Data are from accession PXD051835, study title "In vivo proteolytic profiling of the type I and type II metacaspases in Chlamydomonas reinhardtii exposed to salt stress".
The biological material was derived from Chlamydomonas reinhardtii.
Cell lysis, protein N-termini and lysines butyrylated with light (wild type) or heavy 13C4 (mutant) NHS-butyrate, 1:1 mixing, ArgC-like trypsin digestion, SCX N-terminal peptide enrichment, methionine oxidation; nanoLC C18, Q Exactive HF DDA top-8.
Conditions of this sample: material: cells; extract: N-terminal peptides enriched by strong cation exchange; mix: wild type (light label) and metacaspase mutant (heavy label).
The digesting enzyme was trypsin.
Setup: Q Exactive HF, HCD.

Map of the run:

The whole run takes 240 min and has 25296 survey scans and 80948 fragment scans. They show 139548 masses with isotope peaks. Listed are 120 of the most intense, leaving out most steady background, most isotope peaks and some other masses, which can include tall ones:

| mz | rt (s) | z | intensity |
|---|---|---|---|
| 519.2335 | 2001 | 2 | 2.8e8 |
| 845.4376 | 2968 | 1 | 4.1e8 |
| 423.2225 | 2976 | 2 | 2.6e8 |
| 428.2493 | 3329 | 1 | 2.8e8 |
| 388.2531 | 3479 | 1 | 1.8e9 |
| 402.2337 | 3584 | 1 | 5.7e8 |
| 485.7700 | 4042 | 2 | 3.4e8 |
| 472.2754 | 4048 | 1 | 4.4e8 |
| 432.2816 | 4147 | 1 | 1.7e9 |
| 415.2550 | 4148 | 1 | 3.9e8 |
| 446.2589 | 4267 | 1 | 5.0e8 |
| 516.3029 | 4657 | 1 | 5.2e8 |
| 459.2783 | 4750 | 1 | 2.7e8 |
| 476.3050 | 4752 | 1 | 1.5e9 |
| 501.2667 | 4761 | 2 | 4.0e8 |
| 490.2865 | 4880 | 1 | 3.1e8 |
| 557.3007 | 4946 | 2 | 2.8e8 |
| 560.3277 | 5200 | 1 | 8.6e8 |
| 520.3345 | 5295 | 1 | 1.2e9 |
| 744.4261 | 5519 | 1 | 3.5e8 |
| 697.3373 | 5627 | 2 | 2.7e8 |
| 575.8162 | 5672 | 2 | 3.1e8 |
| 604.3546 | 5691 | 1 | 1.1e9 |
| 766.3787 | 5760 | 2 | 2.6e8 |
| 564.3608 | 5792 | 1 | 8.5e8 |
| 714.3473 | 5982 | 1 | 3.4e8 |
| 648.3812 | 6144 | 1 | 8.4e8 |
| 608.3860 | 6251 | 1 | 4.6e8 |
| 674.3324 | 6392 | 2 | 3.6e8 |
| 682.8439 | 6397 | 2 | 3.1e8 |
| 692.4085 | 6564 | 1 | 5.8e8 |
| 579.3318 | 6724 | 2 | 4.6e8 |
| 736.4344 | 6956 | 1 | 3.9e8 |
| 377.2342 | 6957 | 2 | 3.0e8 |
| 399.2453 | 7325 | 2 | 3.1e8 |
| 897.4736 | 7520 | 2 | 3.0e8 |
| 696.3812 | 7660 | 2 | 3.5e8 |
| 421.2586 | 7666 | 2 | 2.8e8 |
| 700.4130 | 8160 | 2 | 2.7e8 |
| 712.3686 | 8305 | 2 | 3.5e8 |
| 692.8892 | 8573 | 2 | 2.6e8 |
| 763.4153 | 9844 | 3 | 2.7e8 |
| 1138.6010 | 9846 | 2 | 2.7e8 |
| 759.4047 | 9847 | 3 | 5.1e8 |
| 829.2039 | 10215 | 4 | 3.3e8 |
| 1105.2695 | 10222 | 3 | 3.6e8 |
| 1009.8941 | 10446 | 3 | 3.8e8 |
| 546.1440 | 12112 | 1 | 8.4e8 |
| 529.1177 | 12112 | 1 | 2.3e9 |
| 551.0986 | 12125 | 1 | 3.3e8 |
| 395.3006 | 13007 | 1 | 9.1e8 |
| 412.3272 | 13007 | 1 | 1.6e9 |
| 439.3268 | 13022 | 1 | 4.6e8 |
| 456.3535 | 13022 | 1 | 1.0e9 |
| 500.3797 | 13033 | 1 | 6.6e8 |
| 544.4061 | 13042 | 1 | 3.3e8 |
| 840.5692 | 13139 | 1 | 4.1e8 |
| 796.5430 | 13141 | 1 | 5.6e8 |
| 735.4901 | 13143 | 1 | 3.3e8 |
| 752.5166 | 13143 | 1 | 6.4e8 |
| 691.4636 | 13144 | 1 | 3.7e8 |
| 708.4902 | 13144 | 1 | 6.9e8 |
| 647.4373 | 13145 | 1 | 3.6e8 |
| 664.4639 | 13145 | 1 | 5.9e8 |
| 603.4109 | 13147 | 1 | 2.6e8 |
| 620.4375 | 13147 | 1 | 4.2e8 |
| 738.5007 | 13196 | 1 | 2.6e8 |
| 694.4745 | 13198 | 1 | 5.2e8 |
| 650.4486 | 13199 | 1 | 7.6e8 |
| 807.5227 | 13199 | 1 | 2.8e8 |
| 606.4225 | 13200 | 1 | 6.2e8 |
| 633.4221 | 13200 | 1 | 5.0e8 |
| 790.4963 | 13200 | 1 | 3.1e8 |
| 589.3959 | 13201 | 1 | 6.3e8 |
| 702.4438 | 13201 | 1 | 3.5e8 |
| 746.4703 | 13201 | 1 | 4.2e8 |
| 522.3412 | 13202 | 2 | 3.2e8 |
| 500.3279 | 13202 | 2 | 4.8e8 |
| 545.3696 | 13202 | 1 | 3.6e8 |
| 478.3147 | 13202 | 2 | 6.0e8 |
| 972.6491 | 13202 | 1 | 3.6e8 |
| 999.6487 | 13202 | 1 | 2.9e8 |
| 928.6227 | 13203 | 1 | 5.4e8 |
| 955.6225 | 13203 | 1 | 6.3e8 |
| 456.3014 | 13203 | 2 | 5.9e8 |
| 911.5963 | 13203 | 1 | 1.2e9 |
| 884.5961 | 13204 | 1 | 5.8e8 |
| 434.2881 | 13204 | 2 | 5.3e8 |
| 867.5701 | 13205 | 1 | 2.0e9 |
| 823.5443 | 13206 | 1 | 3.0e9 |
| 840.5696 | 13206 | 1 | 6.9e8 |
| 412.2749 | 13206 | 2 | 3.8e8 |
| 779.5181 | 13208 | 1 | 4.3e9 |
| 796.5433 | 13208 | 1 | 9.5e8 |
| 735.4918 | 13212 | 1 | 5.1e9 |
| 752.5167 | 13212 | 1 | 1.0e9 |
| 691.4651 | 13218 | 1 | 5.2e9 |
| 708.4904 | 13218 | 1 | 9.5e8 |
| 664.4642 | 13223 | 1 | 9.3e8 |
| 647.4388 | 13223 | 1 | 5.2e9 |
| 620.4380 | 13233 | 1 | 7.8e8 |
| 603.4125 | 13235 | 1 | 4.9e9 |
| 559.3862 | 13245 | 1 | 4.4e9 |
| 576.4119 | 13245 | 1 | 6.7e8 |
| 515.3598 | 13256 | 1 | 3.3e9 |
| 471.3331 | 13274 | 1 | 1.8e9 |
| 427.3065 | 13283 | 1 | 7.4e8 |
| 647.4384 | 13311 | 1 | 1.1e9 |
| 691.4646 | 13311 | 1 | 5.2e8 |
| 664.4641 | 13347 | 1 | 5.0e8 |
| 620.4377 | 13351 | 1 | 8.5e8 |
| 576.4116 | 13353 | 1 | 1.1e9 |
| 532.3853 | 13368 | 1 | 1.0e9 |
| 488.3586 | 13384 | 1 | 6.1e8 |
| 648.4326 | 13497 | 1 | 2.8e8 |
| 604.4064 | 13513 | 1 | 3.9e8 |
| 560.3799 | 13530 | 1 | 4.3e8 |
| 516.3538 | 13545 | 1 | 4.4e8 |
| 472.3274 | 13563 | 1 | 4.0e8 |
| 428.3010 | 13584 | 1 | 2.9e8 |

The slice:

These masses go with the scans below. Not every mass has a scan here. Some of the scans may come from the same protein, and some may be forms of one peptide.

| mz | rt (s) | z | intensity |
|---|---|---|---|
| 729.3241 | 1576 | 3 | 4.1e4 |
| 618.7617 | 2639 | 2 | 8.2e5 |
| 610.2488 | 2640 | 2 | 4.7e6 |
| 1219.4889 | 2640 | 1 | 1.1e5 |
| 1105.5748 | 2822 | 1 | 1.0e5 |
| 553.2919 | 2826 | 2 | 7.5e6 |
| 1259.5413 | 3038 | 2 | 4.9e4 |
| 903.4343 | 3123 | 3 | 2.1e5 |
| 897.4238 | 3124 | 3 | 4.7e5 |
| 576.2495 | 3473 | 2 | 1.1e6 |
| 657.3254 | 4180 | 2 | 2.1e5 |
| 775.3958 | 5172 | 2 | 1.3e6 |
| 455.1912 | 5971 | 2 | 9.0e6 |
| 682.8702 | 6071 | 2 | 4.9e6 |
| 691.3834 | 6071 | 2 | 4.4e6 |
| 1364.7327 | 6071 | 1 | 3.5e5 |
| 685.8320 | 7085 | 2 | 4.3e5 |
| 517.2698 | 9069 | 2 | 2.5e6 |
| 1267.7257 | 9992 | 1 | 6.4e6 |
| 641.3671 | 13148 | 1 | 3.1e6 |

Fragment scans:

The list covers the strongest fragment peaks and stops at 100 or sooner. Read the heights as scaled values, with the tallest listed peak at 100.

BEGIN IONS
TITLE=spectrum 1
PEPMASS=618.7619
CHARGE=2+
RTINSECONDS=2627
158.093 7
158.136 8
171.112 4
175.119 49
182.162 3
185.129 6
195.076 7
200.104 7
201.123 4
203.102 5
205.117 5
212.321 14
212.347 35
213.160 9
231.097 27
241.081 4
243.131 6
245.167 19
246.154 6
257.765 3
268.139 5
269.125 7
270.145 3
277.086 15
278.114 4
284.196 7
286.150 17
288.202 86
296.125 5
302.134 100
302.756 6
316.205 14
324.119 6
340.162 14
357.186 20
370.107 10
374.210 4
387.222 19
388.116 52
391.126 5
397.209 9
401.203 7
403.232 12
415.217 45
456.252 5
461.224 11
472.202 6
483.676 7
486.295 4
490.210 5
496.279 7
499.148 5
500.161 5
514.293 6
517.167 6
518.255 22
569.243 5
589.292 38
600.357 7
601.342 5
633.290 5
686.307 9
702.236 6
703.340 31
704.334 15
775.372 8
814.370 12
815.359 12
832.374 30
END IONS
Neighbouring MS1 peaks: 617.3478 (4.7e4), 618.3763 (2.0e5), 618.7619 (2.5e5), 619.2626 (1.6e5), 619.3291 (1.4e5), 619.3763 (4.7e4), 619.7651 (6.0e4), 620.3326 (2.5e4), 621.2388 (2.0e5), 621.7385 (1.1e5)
Sequence: QEM(ox)ENADDIR (99%)
From: Golgi apparatus protein 1 (CHLRE_12g512000v5, A0A2K3D2H8)
Identified fragments: 288.20: y2, 388.12: b3-NH3, 175.12: y1, 589.29: y5, 703.34: y6, 832.37: y7, 518.26: y4, 277.09: internal EM(ox), 815.36: y7-NH3, 403.23: y3, 814.37: y7-H2O, 686.31: y6-NH3, 158.09: y1-NH3, 702.24: b6-NH3, 490.21: y8^2, 391.13: internal M(ox)EN, 241.08: b2-NH3

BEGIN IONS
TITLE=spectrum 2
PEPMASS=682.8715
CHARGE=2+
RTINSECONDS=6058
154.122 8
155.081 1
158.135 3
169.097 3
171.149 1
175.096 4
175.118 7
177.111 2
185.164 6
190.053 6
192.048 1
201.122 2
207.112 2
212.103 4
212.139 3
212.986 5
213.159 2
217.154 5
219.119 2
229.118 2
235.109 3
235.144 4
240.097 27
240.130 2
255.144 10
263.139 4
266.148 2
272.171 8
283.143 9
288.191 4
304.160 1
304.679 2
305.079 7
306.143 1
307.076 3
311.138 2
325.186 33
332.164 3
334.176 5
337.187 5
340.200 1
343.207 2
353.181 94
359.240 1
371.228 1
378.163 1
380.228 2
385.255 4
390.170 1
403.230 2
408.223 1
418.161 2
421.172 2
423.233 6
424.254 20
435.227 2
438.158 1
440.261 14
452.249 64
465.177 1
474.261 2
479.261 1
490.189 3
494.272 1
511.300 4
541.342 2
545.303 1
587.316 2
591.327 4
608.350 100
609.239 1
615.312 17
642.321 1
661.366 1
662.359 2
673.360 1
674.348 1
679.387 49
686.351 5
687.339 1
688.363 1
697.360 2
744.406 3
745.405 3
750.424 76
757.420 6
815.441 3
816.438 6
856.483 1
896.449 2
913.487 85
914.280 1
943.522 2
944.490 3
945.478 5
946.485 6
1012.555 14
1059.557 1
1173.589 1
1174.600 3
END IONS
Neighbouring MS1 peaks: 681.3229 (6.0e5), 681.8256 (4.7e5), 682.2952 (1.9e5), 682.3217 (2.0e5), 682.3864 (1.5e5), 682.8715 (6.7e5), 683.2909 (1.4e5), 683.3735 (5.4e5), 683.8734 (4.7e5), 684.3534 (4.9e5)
Sequence: (pyro)-QQIVYAAPAPAPR (99%)
From: Uncharacterized protein (CHLRE_07g344900v5, A0A2K3DKV6)
Identified fragments: 608.35: y6, 353.18: b3, 913.49: y9, 750.42: y8, 452.25: b4, 679.39: y7, 325.19: a3, 240.10: b2, 424.25: a4, 615.31: b5, 440.26: y4, 1012.56: y10, 255.14: y2-NH3, 272.17: y2, 175.12: y1, 423.23: y4-NH3, 185.16: internal IV-CO, 686.35: b6, 337.19: internal APAP, 334.18: internal VYA, 263.14: internal VY, 235.14: internal VY-CO, 591.33: y6-NH3, 212.10: a2, 511.30: y5, 169.10: internal AP, 235.11: internal YA, 435.23: b4-NH3, 304.68: y6^2, 266.15: internal PAP, 662.36: y7-NH3, 213.16: internal IV, 343.21: y3, 587.32: a5, 207.11: internal YA-CO, 306.14: internal YAA, 1173.59: b12-NH3, 494.27: y5-NH3, 340.20: y7^2, 674.35: precursor-NH3^2

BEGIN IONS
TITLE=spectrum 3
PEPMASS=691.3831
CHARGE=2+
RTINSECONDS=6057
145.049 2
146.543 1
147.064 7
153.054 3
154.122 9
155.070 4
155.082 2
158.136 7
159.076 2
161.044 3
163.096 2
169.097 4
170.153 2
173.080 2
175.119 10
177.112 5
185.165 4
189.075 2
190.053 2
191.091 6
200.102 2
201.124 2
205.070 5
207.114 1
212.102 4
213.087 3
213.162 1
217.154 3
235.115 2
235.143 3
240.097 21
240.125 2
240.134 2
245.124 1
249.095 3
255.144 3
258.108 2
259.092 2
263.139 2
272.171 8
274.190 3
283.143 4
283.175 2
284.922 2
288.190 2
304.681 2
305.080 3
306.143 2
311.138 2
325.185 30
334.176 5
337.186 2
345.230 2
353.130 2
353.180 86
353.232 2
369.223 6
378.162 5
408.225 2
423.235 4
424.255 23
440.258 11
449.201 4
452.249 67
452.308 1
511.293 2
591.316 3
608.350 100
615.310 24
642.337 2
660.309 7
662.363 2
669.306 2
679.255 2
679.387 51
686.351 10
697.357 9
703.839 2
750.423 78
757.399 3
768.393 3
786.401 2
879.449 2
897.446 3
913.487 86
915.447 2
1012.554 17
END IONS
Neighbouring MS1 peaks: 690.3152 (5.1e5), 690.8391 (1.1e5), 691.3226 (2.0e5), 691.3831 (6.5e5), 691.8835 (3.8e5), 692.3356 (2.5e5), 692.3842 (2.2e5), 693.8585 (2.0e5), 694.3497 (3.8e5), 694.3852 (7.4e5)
Compared with scan 2, this peptide measures about 17.02 Da heavier. The peaks in common include that scan's y4, y5, y6, y6^2, y7, y8, y9 and y10.
Sequence: QQIVYAAPAPAPR (99%)
From: Uncharacterized protein (CHLRE_07g344900v5, A0A2K3DKV6)
Identified fragments: 608.35: y6, 353.18: b3-NH3, 913.49: y9, 750.42: y8, 452.25: b4-NH3, 679.39: y7, 615.31: b5-NH3, 240.10: b2-NH3, 1012.55: y10, 440.26: y4, 175.12: y1, 686.35: b6-NH3, 272.17: y2, 334.18: internal VYA, 423.24: y4-NH3, 169.10: internal AP, 235.14: internal VY-CO, 255.14: y2-NH3, 337.19: internal APAP, 511.29: y5, 263.14: internal VY, 306.14: internal YAA, 304.68: y6^2, 662.36: y7-NH3, 240.13: internal AAP

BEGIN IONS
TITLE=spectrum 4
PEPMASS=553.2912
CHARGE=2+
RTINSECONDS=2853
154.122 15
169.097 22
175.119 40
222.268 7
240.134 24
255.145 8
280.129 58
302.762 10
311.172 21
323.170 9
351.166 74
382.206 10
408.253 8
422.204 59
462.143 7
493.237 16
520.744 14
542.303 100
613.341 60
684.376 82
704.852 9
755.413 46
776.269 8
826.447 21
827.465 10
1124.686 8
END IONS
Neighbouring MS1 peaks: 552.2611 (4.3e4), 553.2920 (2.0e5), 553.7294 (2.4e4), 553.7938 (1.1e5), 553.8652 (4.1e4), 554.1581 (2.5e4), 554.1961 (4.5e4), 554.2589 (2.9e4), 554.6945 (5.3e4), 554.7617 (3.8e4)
Sequence: (pyro)-QAPAAAAPAAQR (99%)
From: Uncharacterized protein (CHLRE_07g344900v5, A0A2K3DKV6)
Identified fragments: 542.30: y5, 684.38: y7, 351.17: b4, 613.34: y6, 422.20: b5, 280.13: b3, 755.41: y8, 175.12: y1, 240.13: internal APA, 169.10: internal AP, 826.45: y9, 311.17: internal APAA, 493.24: b6, 382.21: internal PAAAA, 323.17: a4

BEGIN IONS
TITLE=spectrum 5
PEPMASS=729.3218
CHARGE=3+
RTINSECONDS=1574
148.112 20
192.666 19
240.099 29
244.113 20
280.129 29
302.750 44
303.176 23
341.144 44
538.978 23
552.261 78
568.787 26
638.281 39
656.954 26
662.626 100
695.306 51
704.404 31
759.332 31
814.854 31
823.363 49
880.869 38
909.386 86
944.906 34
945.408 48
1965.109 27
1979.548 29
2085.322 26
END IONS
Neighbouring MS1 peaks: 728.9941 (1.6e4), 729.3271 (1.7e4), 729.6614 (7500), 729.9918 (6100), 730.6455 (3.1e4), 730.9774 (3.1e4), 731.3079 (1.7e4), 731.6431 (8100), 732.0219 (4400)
Sequence: Q(deam)APAGDQQNGDAGSRDGQEQR (45%) / QAPAGDQQNGDAGSRDGQEQR isolated at M+1 (45%)
A deamidated peptide is hard to tell from a heavier isotope of the unmodified one.
From: Uncharacterized protein (CHLRE_16g685050v5, A8IS98)
Identified fragments under the best match: 662.63: y19^3, 909.39: y17^2, 552.26: y10^2, 695.31: y13^2, 823.36: y15^2, 945.41: y18^2 iso1, 341.14: internal PAGD, 638.28: y12^2, 880.87: y16^2, 944.91: y18^2, 759.33: y14^2, 814.85: y15-NH3^2, 280.13: b3-H2O, 303.18: y2

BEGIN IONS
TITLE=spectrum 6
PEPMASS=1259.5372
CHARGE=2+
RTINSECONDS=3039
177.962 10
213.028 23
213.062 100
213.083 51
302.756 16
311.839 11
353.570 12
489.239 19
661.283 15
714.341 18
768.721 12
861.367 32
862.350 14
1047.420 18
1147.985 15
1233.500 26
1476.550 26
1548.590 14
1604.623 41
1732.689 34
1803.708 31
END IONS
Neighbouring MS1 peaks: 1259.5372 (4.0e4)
Sequence: TPAATSNAAGAGAGADADADAEGDGEAGR isolated at M+1 (90%)
From: Uncharacterized protein (CHLRE_02g095114v5, A0A2K3E1S2)
Identified fragments: 1604.62: y18, 1732.69: y20, 861.37: y9, 1803.71: y21, 1233.50: y13, 1476.55: y16, 489.24: y5, 714.34: b8, 1047.42: y11, 661.28: y7

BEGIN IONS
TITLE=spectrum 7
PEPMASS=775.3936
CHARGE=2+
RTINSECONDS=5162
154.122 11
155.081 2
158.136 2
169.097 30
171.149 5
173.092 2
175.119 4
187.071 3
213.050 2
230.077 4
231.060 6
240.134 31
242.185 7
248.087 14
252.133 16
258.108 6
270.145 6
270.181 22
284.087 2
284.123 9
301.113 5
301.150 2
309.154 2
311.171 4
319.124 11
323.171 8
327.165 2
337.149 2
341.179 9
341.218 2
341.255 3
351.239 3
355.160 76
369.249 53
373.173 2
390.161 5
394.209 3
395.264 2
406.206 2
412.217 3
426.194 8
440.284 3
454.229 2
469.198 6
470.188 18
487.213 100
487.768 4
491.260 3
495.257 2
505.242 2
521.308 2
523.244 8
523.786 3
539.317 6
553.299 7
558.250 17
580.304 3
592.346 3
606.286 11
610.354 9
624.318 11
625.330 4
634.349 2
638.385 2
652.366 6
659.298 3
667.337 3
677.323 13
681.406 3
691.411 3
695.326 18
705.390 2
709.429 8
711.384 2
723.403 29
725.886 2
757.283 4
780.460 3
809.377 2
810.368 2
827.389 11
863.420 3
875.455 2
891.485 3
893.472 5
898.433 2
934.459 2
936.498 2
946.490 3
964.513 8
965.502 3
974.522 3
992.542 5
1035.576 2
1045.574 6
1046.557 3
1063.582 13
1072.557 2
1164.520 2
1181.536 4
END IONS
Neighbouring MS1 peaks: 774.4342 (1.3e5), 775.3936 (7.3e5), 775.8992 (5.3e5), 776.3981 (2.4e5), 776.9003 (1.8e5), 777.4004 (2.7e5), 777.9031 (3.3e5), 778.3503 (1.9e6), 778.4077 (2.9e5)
Sequence: K(but)AVPGEAPATAPAADN (90%)
From: Methyltransferase type 11 domain-containing protein (CHLRE_06g286350v5, A0A2K3DQ49)
Identified fragments: 487.21: y5, 355.16: internal PGEA, 369.25: b3, 240.13: internal APA, 169.10: internal AP, 723.40: b7, 270.18: b2, 470.19: y5-NH3, 558.25: y6, 252.13: internal PAT-H2O, 248.09: y2, 1063.58: b11, 319.12: y3, 827.39: y9, 284.12: internal PGE, 341.18: internal APAT, 242.19: a2, 652.37: b6, 231.06: y2-NH3, 1045.57: b11-H2O, 469.20: y5-H2O, 258.11: internal GEA, 270.15: internal PAT, 301.11: y3-H2O, 390.16: y4, 171.15: a1, 992.54: b10, 487.77: b10-H2O^2, 1181.54: y13, 311.17: internal APAA, 230.08: y2-H2O, 341.26: a3, 187.07: internal GE, 974.52: b10-H2O, 351.24: b3-H2O, 891.49: b9, 1046.56: b11-NH3, 659.30: y7, 1164.52: y13-NH3, 705.39: b7-H2O, 810.37: y9-NH3, 155.08: internal PG, 1035.58: a11, 809.38: y9-H2O, 898.43: y10, 173.09: internal AT, 634.35: b6-H2O

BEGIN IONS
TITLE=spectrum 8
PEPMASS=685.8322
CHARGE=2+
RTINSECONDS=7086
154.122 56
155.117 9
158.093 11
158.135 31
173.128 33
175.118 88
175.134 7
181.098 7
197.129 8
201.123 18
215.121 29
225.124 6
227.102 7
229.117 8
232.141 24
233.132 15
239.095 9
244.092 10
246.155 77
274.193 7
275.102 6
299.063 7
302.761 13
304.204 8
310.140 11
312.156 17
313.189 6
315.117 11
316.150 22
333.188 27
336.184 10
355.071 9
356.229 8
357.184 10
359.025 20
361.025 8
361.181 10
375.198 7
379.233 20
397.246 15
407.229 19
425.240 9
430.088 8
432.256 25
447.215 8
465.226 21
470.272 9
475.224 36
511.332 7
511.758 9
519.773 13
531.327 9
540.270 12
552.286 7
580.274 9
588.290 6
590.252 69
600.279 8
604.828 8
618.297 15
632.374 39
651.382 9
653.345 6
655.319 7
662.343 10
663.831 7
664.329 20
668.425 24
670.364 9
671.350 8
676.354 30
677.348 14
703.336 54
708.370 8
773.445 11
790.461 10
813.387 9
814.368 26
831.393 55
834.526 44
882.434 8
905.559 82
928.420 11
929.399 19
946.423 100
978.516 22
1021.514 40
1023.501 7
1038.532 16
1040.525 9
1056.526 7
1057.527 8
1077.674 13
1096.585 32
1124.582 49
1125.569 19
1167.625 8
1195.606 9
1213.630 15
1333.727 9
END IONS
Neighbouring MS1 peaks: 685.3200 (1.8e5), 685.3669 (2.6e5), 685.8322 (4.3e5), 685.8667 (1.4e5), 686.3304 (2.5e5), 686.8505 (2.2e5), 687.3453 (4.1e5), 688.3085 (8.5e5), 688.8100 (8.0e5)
Sequence: (pyro)-QLSIDQLDNEGR (99%)
From: Serine/threonine-protein phosphatase (CHLRE_01g050850v5, A0A2K3E839)
Identified fragments: 946.42: y8, 175.12: y1, 590.25: y5, 831.39: y7, 703.34: y6, 475.22: y4, 814.37: y7-NH3, 232.14: y2, 316.15: internal SID, 407.23: b4-H2O, 929.40: y8-NH3, 312.16: b3, 397.25: a4, 540.27: b5, 158.09: y1-NH3, 928.42: y8-H2O, 361.18: y3, 813.39: y7-H2O, 425.24: b4, 197.13: a2, 225.12: b2

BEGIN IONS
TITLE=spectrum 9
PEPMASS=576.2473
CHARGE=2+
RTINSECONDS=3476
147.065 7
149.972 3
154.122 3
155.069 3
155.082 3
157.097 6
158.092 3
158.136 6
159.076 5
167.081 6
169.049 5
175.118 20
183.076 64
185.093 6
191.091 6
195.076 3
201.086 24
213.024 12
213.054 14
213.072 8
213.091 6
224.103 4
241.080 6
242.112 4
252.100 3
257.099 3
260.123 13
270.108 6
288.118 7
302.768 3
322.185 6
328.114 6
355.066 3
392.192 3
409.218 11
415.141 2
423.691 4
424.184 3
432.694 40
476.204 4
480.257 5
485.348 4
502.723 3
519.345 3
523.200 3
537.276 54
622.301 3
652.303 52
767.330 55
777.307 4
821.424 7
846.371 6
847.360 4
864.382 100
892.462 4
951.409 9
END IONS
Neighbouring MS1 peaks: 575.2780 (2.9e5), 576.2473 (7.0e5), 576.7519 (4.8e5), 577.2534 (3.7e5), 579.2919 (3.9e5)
Sequence: (ac)-SASPDDGASFR (99%)
From: protein-serine/threonine phosphatase (CHLRE_03g211073v5, A0A2K3DZX3)
Identified fragments: 864.38: y8, 183.08: b2-H2O, 767.33: y7, 537.28: y5, 652.30: y6, 432.69: y8^2, 201.09: b2, 175.12: y1, 260.12: a3, 409.22: y3, 951.41: y9, 288.12: b3, 328.11: internal PDD, 167.08: internal SP-H2O, 270.11: b3-H2O, 185.09: internal SP, 322.19: y2, 846.37: y8-H2O, 157.10: internal SP-CO, 480.26: y4, 159.08: internal AS, 847.36: y8-NH3, 476.20: y9^2, 423.69: y8-H2O^2, 392.19: y3-NH3, 158.09: y1-NH3, 502.72: y10-H2O^2, 424.18: y8-NH3^2, 415.14: internal SPDD

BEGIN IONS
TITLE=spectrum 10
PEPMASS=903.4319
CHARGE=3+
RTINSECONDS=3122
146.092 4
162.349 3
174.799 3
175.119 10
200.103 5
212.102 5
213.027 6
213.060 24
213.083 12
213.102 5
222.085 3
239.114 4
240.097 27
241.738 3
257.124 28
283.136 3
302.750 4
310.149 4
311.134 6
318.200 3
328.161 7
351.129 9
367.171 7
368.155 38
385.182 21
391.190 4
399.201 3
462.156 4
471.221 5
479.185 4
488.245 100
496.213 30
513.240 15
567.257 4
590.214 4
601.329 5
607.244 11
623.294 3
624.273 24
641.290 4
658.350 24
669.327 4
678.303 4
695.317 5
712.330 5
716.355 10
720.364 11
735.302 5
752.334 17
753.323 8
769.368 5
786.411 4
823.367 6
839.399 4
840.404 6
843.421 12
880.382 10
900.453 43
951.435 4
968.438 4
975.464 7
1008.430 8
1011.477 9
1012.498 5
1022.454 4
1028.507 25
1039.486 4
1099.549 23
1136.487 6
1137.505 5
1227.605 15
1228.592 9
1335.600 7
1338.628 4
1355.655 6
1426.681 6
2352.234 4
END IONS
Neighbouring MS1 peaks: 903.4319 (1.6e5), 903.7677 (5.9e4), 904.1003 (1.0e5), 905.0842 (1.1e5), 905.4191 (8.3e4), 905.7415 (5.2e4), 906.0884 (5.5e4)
Sequence: QQQQQQQQQQAQQAQGGQGLPSER isolated at M+1 (65%) / QQQQQQ(deam)QQQQAQQAQGGQGLPSER (10%) / QQQQQQQQQ(deam)QAQQAQGGQGLPSER (10%) / QQQQQQQQ(deam)QQAQQAQGGQGLPSER (5%)
A deamidated peptide is hard to tell from a heavier isotope of the unmodified one.
From: J domain-containing protein (CHLRE_16g694450v5, A0A2K3CSC6)
Identified fragments under the best match: 488.25: y4, 900.45: y9, 368.16: b3-NH3, 496.21: b4-NH3, 257.12: b2, 240.10: b2-NH3, 1028.51: y10, 624.27: b5-NH3, 658.35: y6, 1099.55: y11, 385.18: b3, 752.33: b6-NH3, 513.24: b4, 1227.61: y12, 843.42: y8, 175.12: y1, 880.38: b7-NH3, 1011.48: y10-NH3, 1335.60: b11-NH3, 367.17: b3-H2O, 328.16: internal QQA, 1355.66: y13, 1426.68: y14, 601.33: y5, 471.22: y4-NH3, 200.10: internal QA, 641.29: b5, 669.33: y13-H2O^2, 391.19: y3, 239.11: b2-H2O, 786.41: y7, 1338.63: y13-NH3, 623.29: b5-H2O

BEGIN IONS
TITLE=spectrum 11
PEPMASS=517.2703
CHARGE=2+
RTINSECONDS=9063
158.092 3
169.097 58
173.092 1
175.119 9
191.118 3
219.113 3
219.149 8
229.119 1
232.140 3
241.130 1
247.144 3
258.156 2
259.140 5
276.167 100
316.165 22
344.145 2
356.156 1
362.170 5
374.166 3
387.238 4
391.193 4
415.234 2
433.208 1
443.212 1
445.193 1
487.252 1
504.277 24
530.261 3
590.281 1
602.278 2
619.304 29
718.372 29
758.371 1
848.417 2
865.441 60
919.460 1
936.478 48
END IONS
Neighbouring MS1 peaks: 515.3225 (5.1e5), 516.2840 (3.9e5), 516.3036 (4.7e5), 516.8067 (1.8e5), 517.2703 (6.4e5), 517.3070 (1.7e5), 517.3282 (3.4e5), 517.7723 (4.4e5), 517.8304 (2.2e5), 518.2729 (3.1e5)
Sequence: PAFVDLDTR (99%)
From: ATP synthase subunit beta, chloroplastic (atpB, P06541)
Identified fragments: 276.17: y2, 865.44: y7, 169.10: b2, 936.48: y8, 619.30: y5, 718.37: y6, 504.28: y4, 316.17: b3, 175.12: y1, 219.15: internal FV-CO, 259.14: y2-NH3, 362.17: internal FVD, 387.24: a4, 391.19: y3, 219.11: internal AF, 191.12: internal AF-CO, 374.17: y3-NH3, 158.09: y1-NH3, 530.26: b5, 247.14: internal FV, 602.28: y5-NH3, 258.16: y2-H2O, 415.23: b4, 848.42: y7-NH3, 344.15: internal DLD, 433.21: internal AFVD, 487.25: y4-NH3, 229.12: internal DL, 443.21: internal VDLD, 919.46: y8-NH3, 758.37: b7, 445.19: internal DLDT

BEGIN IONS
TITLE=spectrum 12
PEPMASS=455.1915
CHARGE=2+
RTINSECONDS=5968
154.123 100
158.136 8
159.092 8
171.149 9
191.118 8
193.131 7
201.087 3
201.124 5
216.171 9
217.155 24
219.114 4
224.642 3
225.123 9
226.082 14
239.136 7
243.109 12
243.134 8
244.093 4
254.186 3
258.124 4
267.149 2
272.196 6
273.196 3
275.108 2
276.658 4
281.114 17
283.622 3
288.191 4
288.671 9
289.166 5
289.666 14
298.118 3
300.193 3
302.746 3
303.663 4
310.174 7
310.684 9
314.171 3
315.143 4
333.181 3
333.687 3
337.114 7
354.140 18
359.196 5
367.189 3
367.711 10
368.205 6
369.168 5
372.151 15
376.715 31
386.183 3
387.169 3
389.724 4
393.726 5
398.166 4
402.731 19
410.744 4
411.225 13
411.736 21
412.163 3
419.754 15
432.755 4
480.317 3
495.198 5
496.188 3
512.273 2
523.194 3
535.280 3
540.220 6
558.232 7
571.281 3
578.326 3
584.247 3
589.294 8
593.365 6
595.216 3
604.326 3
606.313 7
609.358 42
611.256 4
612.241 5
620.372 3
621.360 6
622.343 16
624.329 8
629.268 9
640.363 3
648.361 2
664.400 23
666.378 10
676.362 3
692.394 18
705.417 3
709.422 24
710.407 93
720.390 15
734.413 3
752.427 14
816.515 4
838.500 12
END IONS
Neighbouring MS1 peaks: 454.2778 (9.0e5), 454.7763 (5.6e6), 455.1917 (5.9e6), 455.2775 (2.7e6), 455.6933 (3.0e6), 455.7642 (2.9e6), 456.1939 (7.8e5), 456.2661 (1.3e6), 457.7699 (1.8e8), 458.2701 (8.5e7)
Sequence: unknown

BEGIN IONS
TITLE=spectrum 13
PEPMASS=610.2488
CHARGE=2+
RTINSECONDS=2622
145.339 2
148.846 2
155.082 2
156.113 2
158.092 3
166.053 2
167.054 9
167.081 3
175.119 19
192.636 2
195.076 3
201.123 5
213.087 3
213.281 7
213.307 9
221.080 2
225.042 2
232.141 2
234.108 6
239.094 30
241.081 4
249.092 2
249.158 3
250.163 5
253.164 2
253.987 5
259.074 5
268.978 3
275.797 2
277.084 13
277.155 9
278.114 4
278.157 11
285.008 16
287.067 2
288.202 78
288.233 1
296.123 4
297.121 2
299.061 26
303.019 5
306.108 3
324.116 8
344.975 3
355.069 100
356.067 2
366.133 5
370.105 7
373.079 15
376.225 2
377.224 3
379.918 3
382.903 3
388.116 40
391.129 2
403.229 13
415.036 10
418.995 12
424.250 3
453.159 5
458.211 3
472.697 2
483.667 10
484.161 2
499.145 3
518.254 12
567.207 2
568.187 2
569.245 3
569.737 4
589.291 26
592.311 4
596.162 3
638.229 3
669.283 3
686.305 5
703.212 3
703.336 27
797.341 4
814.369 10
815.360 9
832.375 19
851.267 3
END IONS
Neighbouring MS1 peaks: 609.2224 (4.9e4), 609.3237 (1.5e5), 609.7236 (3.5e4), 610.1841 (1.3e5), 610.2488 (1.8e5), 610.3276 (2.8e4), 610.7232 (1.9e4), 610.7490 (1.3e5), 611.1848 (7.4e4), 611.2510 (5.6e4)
Compared with scan 1, this peptide measures about 17.03 Da lighter. Shared peaks include that scan's y1, y2, y3, y4, y5, y6 and y7.
Sequence: (pyro)-QEM(ox)ENADDIR (99%)
From: Golgi apparatus protein 1 (CHLRE_12g512000v5, A0A2K3D2H8)
Identified fragments: 288.20: y2, 388.12: b3, 703.34: y6, 589.29: y5, 832.38: y7, 175.12: y1, 403.23: y3, 518.25: y4, 814.37: y7-H2O, 324.12: b3-CH4SO, 370.11: b3-H2O, 686.31: y6-NH3, 453.16: b4-CH4SO, 241.08: b2, 499.15: b4-H2O, 158.09: y1-NH3, 213.09: a2, 391.13: internal M(ox)EN, 567.21: b5-CH4SO

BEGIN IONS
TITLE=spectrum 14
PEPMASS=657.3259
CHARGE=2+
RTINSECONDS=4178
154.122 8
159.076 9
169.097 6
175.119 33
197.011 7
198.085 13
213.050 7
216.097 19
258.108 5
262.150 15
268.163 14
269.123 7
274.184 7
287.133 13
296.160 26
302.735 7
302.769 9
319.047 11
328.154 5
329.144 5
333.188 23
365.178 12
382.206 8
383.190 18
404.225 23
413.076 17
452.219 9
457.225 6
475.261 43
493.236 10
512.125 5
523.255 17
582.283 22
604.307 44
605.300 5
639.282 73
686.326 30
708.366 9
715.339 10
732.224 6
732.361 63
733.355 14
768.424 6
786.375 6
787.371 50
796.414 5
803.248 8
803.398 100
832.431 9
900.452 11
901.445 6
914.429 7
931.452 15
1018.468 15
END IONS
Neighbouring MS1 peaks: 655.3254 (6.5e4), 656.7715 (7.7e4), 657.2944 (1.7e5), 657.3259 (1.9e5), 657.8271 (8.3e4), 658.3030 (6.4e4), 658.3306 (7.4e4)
Sequence: (pyro)-QLASQAQEAAASR (99%)
From: Uncharacterized protein (CHLRE_14g627200v5, A0A2K3CYE7)
Identified fragments: 803.40: y8, 732.36: y7, 604.31: y6, 475.26: y5, 175.12: y1, 296.16: b3, 333.19: y3, 404.23: y4, 582.28: b6, 216.10: internal SQ, 383.19: b4, 262.15: y2, 931.45: y9, 268.16: a3, 287.13: internal ASQ, 198.09: internal SQ-H2O, 365.18: b4-H2O, 493.24: b5-H2O, 715.34: y7-NH3, 159.08: internal AS, 269.12: internal ASQ-H2O, 914.43: y9-NH3, 457.23: y9-H2O^2, 786.38: y8-NH3, 258.11: internal QE, 329.14: internal AQE

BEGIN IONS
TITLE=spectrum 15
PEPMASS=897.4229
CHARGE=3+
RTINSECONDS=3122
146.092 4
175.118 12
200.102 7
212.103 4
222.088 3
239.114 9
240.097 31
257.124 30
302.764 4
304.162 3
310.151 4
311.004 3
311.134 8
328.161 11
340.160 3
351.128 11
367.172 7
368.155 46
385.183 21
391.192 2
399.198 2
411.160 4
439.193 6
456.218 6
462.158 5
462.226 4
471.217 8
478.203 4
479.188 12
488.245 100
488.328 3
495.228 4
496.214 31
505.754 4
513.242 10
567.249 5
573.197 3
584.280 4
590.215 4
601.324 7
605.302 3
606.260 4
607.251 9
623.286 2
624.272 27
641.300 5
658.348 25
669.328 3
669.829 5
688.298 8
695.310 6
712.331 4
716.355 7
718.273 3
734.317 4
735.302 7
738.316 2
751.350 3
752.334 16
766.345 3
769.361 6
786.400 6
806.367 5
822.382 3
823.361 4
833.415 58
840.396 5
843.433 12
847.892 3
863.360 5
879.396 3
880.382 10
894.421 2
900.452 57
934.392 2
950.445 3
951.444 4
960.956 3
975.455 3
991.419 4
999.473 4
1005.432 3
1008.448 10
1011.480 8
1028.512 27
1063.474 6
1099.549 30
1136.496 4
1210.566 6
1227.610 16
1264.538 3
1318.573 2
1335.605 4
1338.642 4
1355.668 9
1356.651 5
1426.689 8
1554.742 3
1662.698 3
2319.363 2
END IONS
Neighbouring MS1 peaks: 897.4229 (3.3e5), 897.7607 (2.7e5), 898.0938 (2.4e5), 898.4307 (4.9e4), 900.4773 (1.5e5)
Sequence: (pyro)-QQQQQQQQQQAQQAQGGQGLPSER (99%)
From: J domain-containing protein (CHLRE_16g694450v5, A0A2K3CSC6)
Identified fragments: 488.25: y4, 833.42: y16-NH3^2, 900.45: y9, 368.16: b3, 496.21: b4, 240.10: b2, 1099.55: y11, 257.12: internal QQ, 624.27: b5, 1028.51: y10, 658.35: y6, 385.18: internal QQQ, 1227.61: y12, 752.33: b6, 843.43: y8, 175.12: y1, 479.19: b4-NH3, 351.13: b3-NH3, 328.16: internal QQA, 513.24: internal QQQQ, 1008.45: b8, 880.38: b7, 607.25: b5-NH3, 1355.67: y13, 471.22: y4-NH3, 1011.48: y10-NH3, 1426.69: y14, 200.10: internal QA, 601.32: y5, 735.30: b6-NH3, 769.36: y15-NH3^2, 1210.57: y12-NH3, 786.40: y7, 456.22: internal QQQA, 863.36: b7-NH3, 669.83: y13-NH3^2, 991.42: b8-NH3, 1335.61: b11, 212.10: a2, 505.75: y10-H2O^2, 1136.50: b9, 606.26: b5-H2O, 734.32: b6-H2O, 478.20: b4-H2O, 1338.64: y13-NH3, 304.16: y2, 340.16: a3, 1554.74: y15, 669.33: y13-H2O^2, 605.30: y12-H2O^2, 222.09: b2-H2O, 960.96: y18-H2O^2, 1318.57: b11-NH3, 399.20: internal AQQA, 391.19: y3

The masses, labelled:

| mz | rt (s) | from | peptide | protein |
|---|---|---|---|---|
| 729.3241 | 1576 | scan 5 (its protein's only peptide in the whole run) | Q(deam)APAGDQQNGDAGSRDGQEQR (uncertain) | Uncharacterized protein (A8IS98) (rests on one peptide) |
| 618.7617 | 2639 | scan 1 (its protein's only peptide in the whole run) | QEM(ox)ENADDIR | Golgi apparatus protein 1 (A0A2K3D2H8) (rests on one peptide) |
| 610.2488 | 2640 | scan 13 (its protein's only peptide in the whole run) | (pyro)-QEM(ox)ENADDIR | Golgi apparatus protein 1 (A0A2K3D2H8) (rests on one peptide) |
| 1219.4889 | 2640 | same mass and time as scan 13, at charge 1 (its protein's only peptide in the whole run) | (pyro)-QEM(ox)ENADDIR | Golgi apparatus protein 1 (A0A2K3D2H8) (rests on one peptide) |
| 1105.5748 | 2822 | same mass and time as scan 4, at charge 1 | (pyro)-QAPAAAAPAAQR | Uncharacterized protein (A0A2K3DKV6) |
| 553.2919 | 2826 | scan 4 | (pyro)-QAPAAAAPAAQR | Uncharacterized protein (A0A2K3DKV6) |
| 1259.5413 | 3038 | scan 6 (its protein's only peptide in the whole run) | TPAATSNAAGAGAGADADADAEGDGEAGR isolated at M+1 | Uncharacterized protein (A0A2K3E1S2) (rests on one peptide) |
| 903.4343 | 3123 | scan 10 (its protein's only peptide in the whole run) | QQQQQQQQQQAQQAQGGQGLPSER isolated at M+1 (uncertain) | J domain-containing protein (A0A2K3CSC6) (rests on one peptide) |
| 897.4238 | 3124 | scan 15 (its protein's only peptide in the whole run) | (pyro)-QQQQQQQQQQAQQAQGGQGLPSER | J domain-containing protein (A0A2K3CSC6) (rests on one peptide) |
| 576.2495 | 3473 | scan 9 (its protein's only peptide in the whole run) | (ac)-SASPDDGASFR | protein-serine/threonine phosphatase (A0A2K3DZX3) (rests on one peptide) |
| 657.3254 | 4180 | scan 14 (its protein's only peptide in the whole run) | (pyro)-QLASQAQEAAASR | Uncharacterized protein (A0A2K3CYE7) (rests on one peptide) |
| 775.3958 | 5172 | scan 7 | K(but)AVPGEAPATAPAADN | Methyltransferase type 11 domain-containing protein (A0A2K3DQ49) |
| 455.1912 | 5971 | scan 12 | unlabelled | - |
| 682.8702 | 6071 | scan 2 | (pyro)-QQIVYAAPAPAPR | Uncharacterized protein (A0A2K3DKV6) |
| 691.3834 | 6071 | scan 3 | QQIVYAAPAPAPR | Uncharacterized protein (A0A2K3DKV6) |
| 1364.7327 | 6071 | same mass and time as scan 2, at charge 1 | (pyro)-QQIVYAAPAPAPR | Uncharacterized protein (A0A2K3DKV6) |
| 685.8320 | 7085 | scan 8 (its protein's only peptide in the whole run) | (pyro)-QLSIDQLDNEGR | Serine/threonine-protein phosphatase (A0A2K3E839) (rests on one peptide) |
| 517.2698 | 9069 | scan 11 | PAFVDLDTR | atpB |
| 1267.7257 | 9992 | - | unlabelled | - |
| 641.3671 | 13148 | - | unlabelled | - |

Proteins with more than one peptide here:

- Scans 2, 3 and 4: 2 peptides of Uncharacterized protein (CHLRE_07g344900v5, A0A2K3DKV6). These scans cover residues 71-82 and 179-191 of its 399 residues.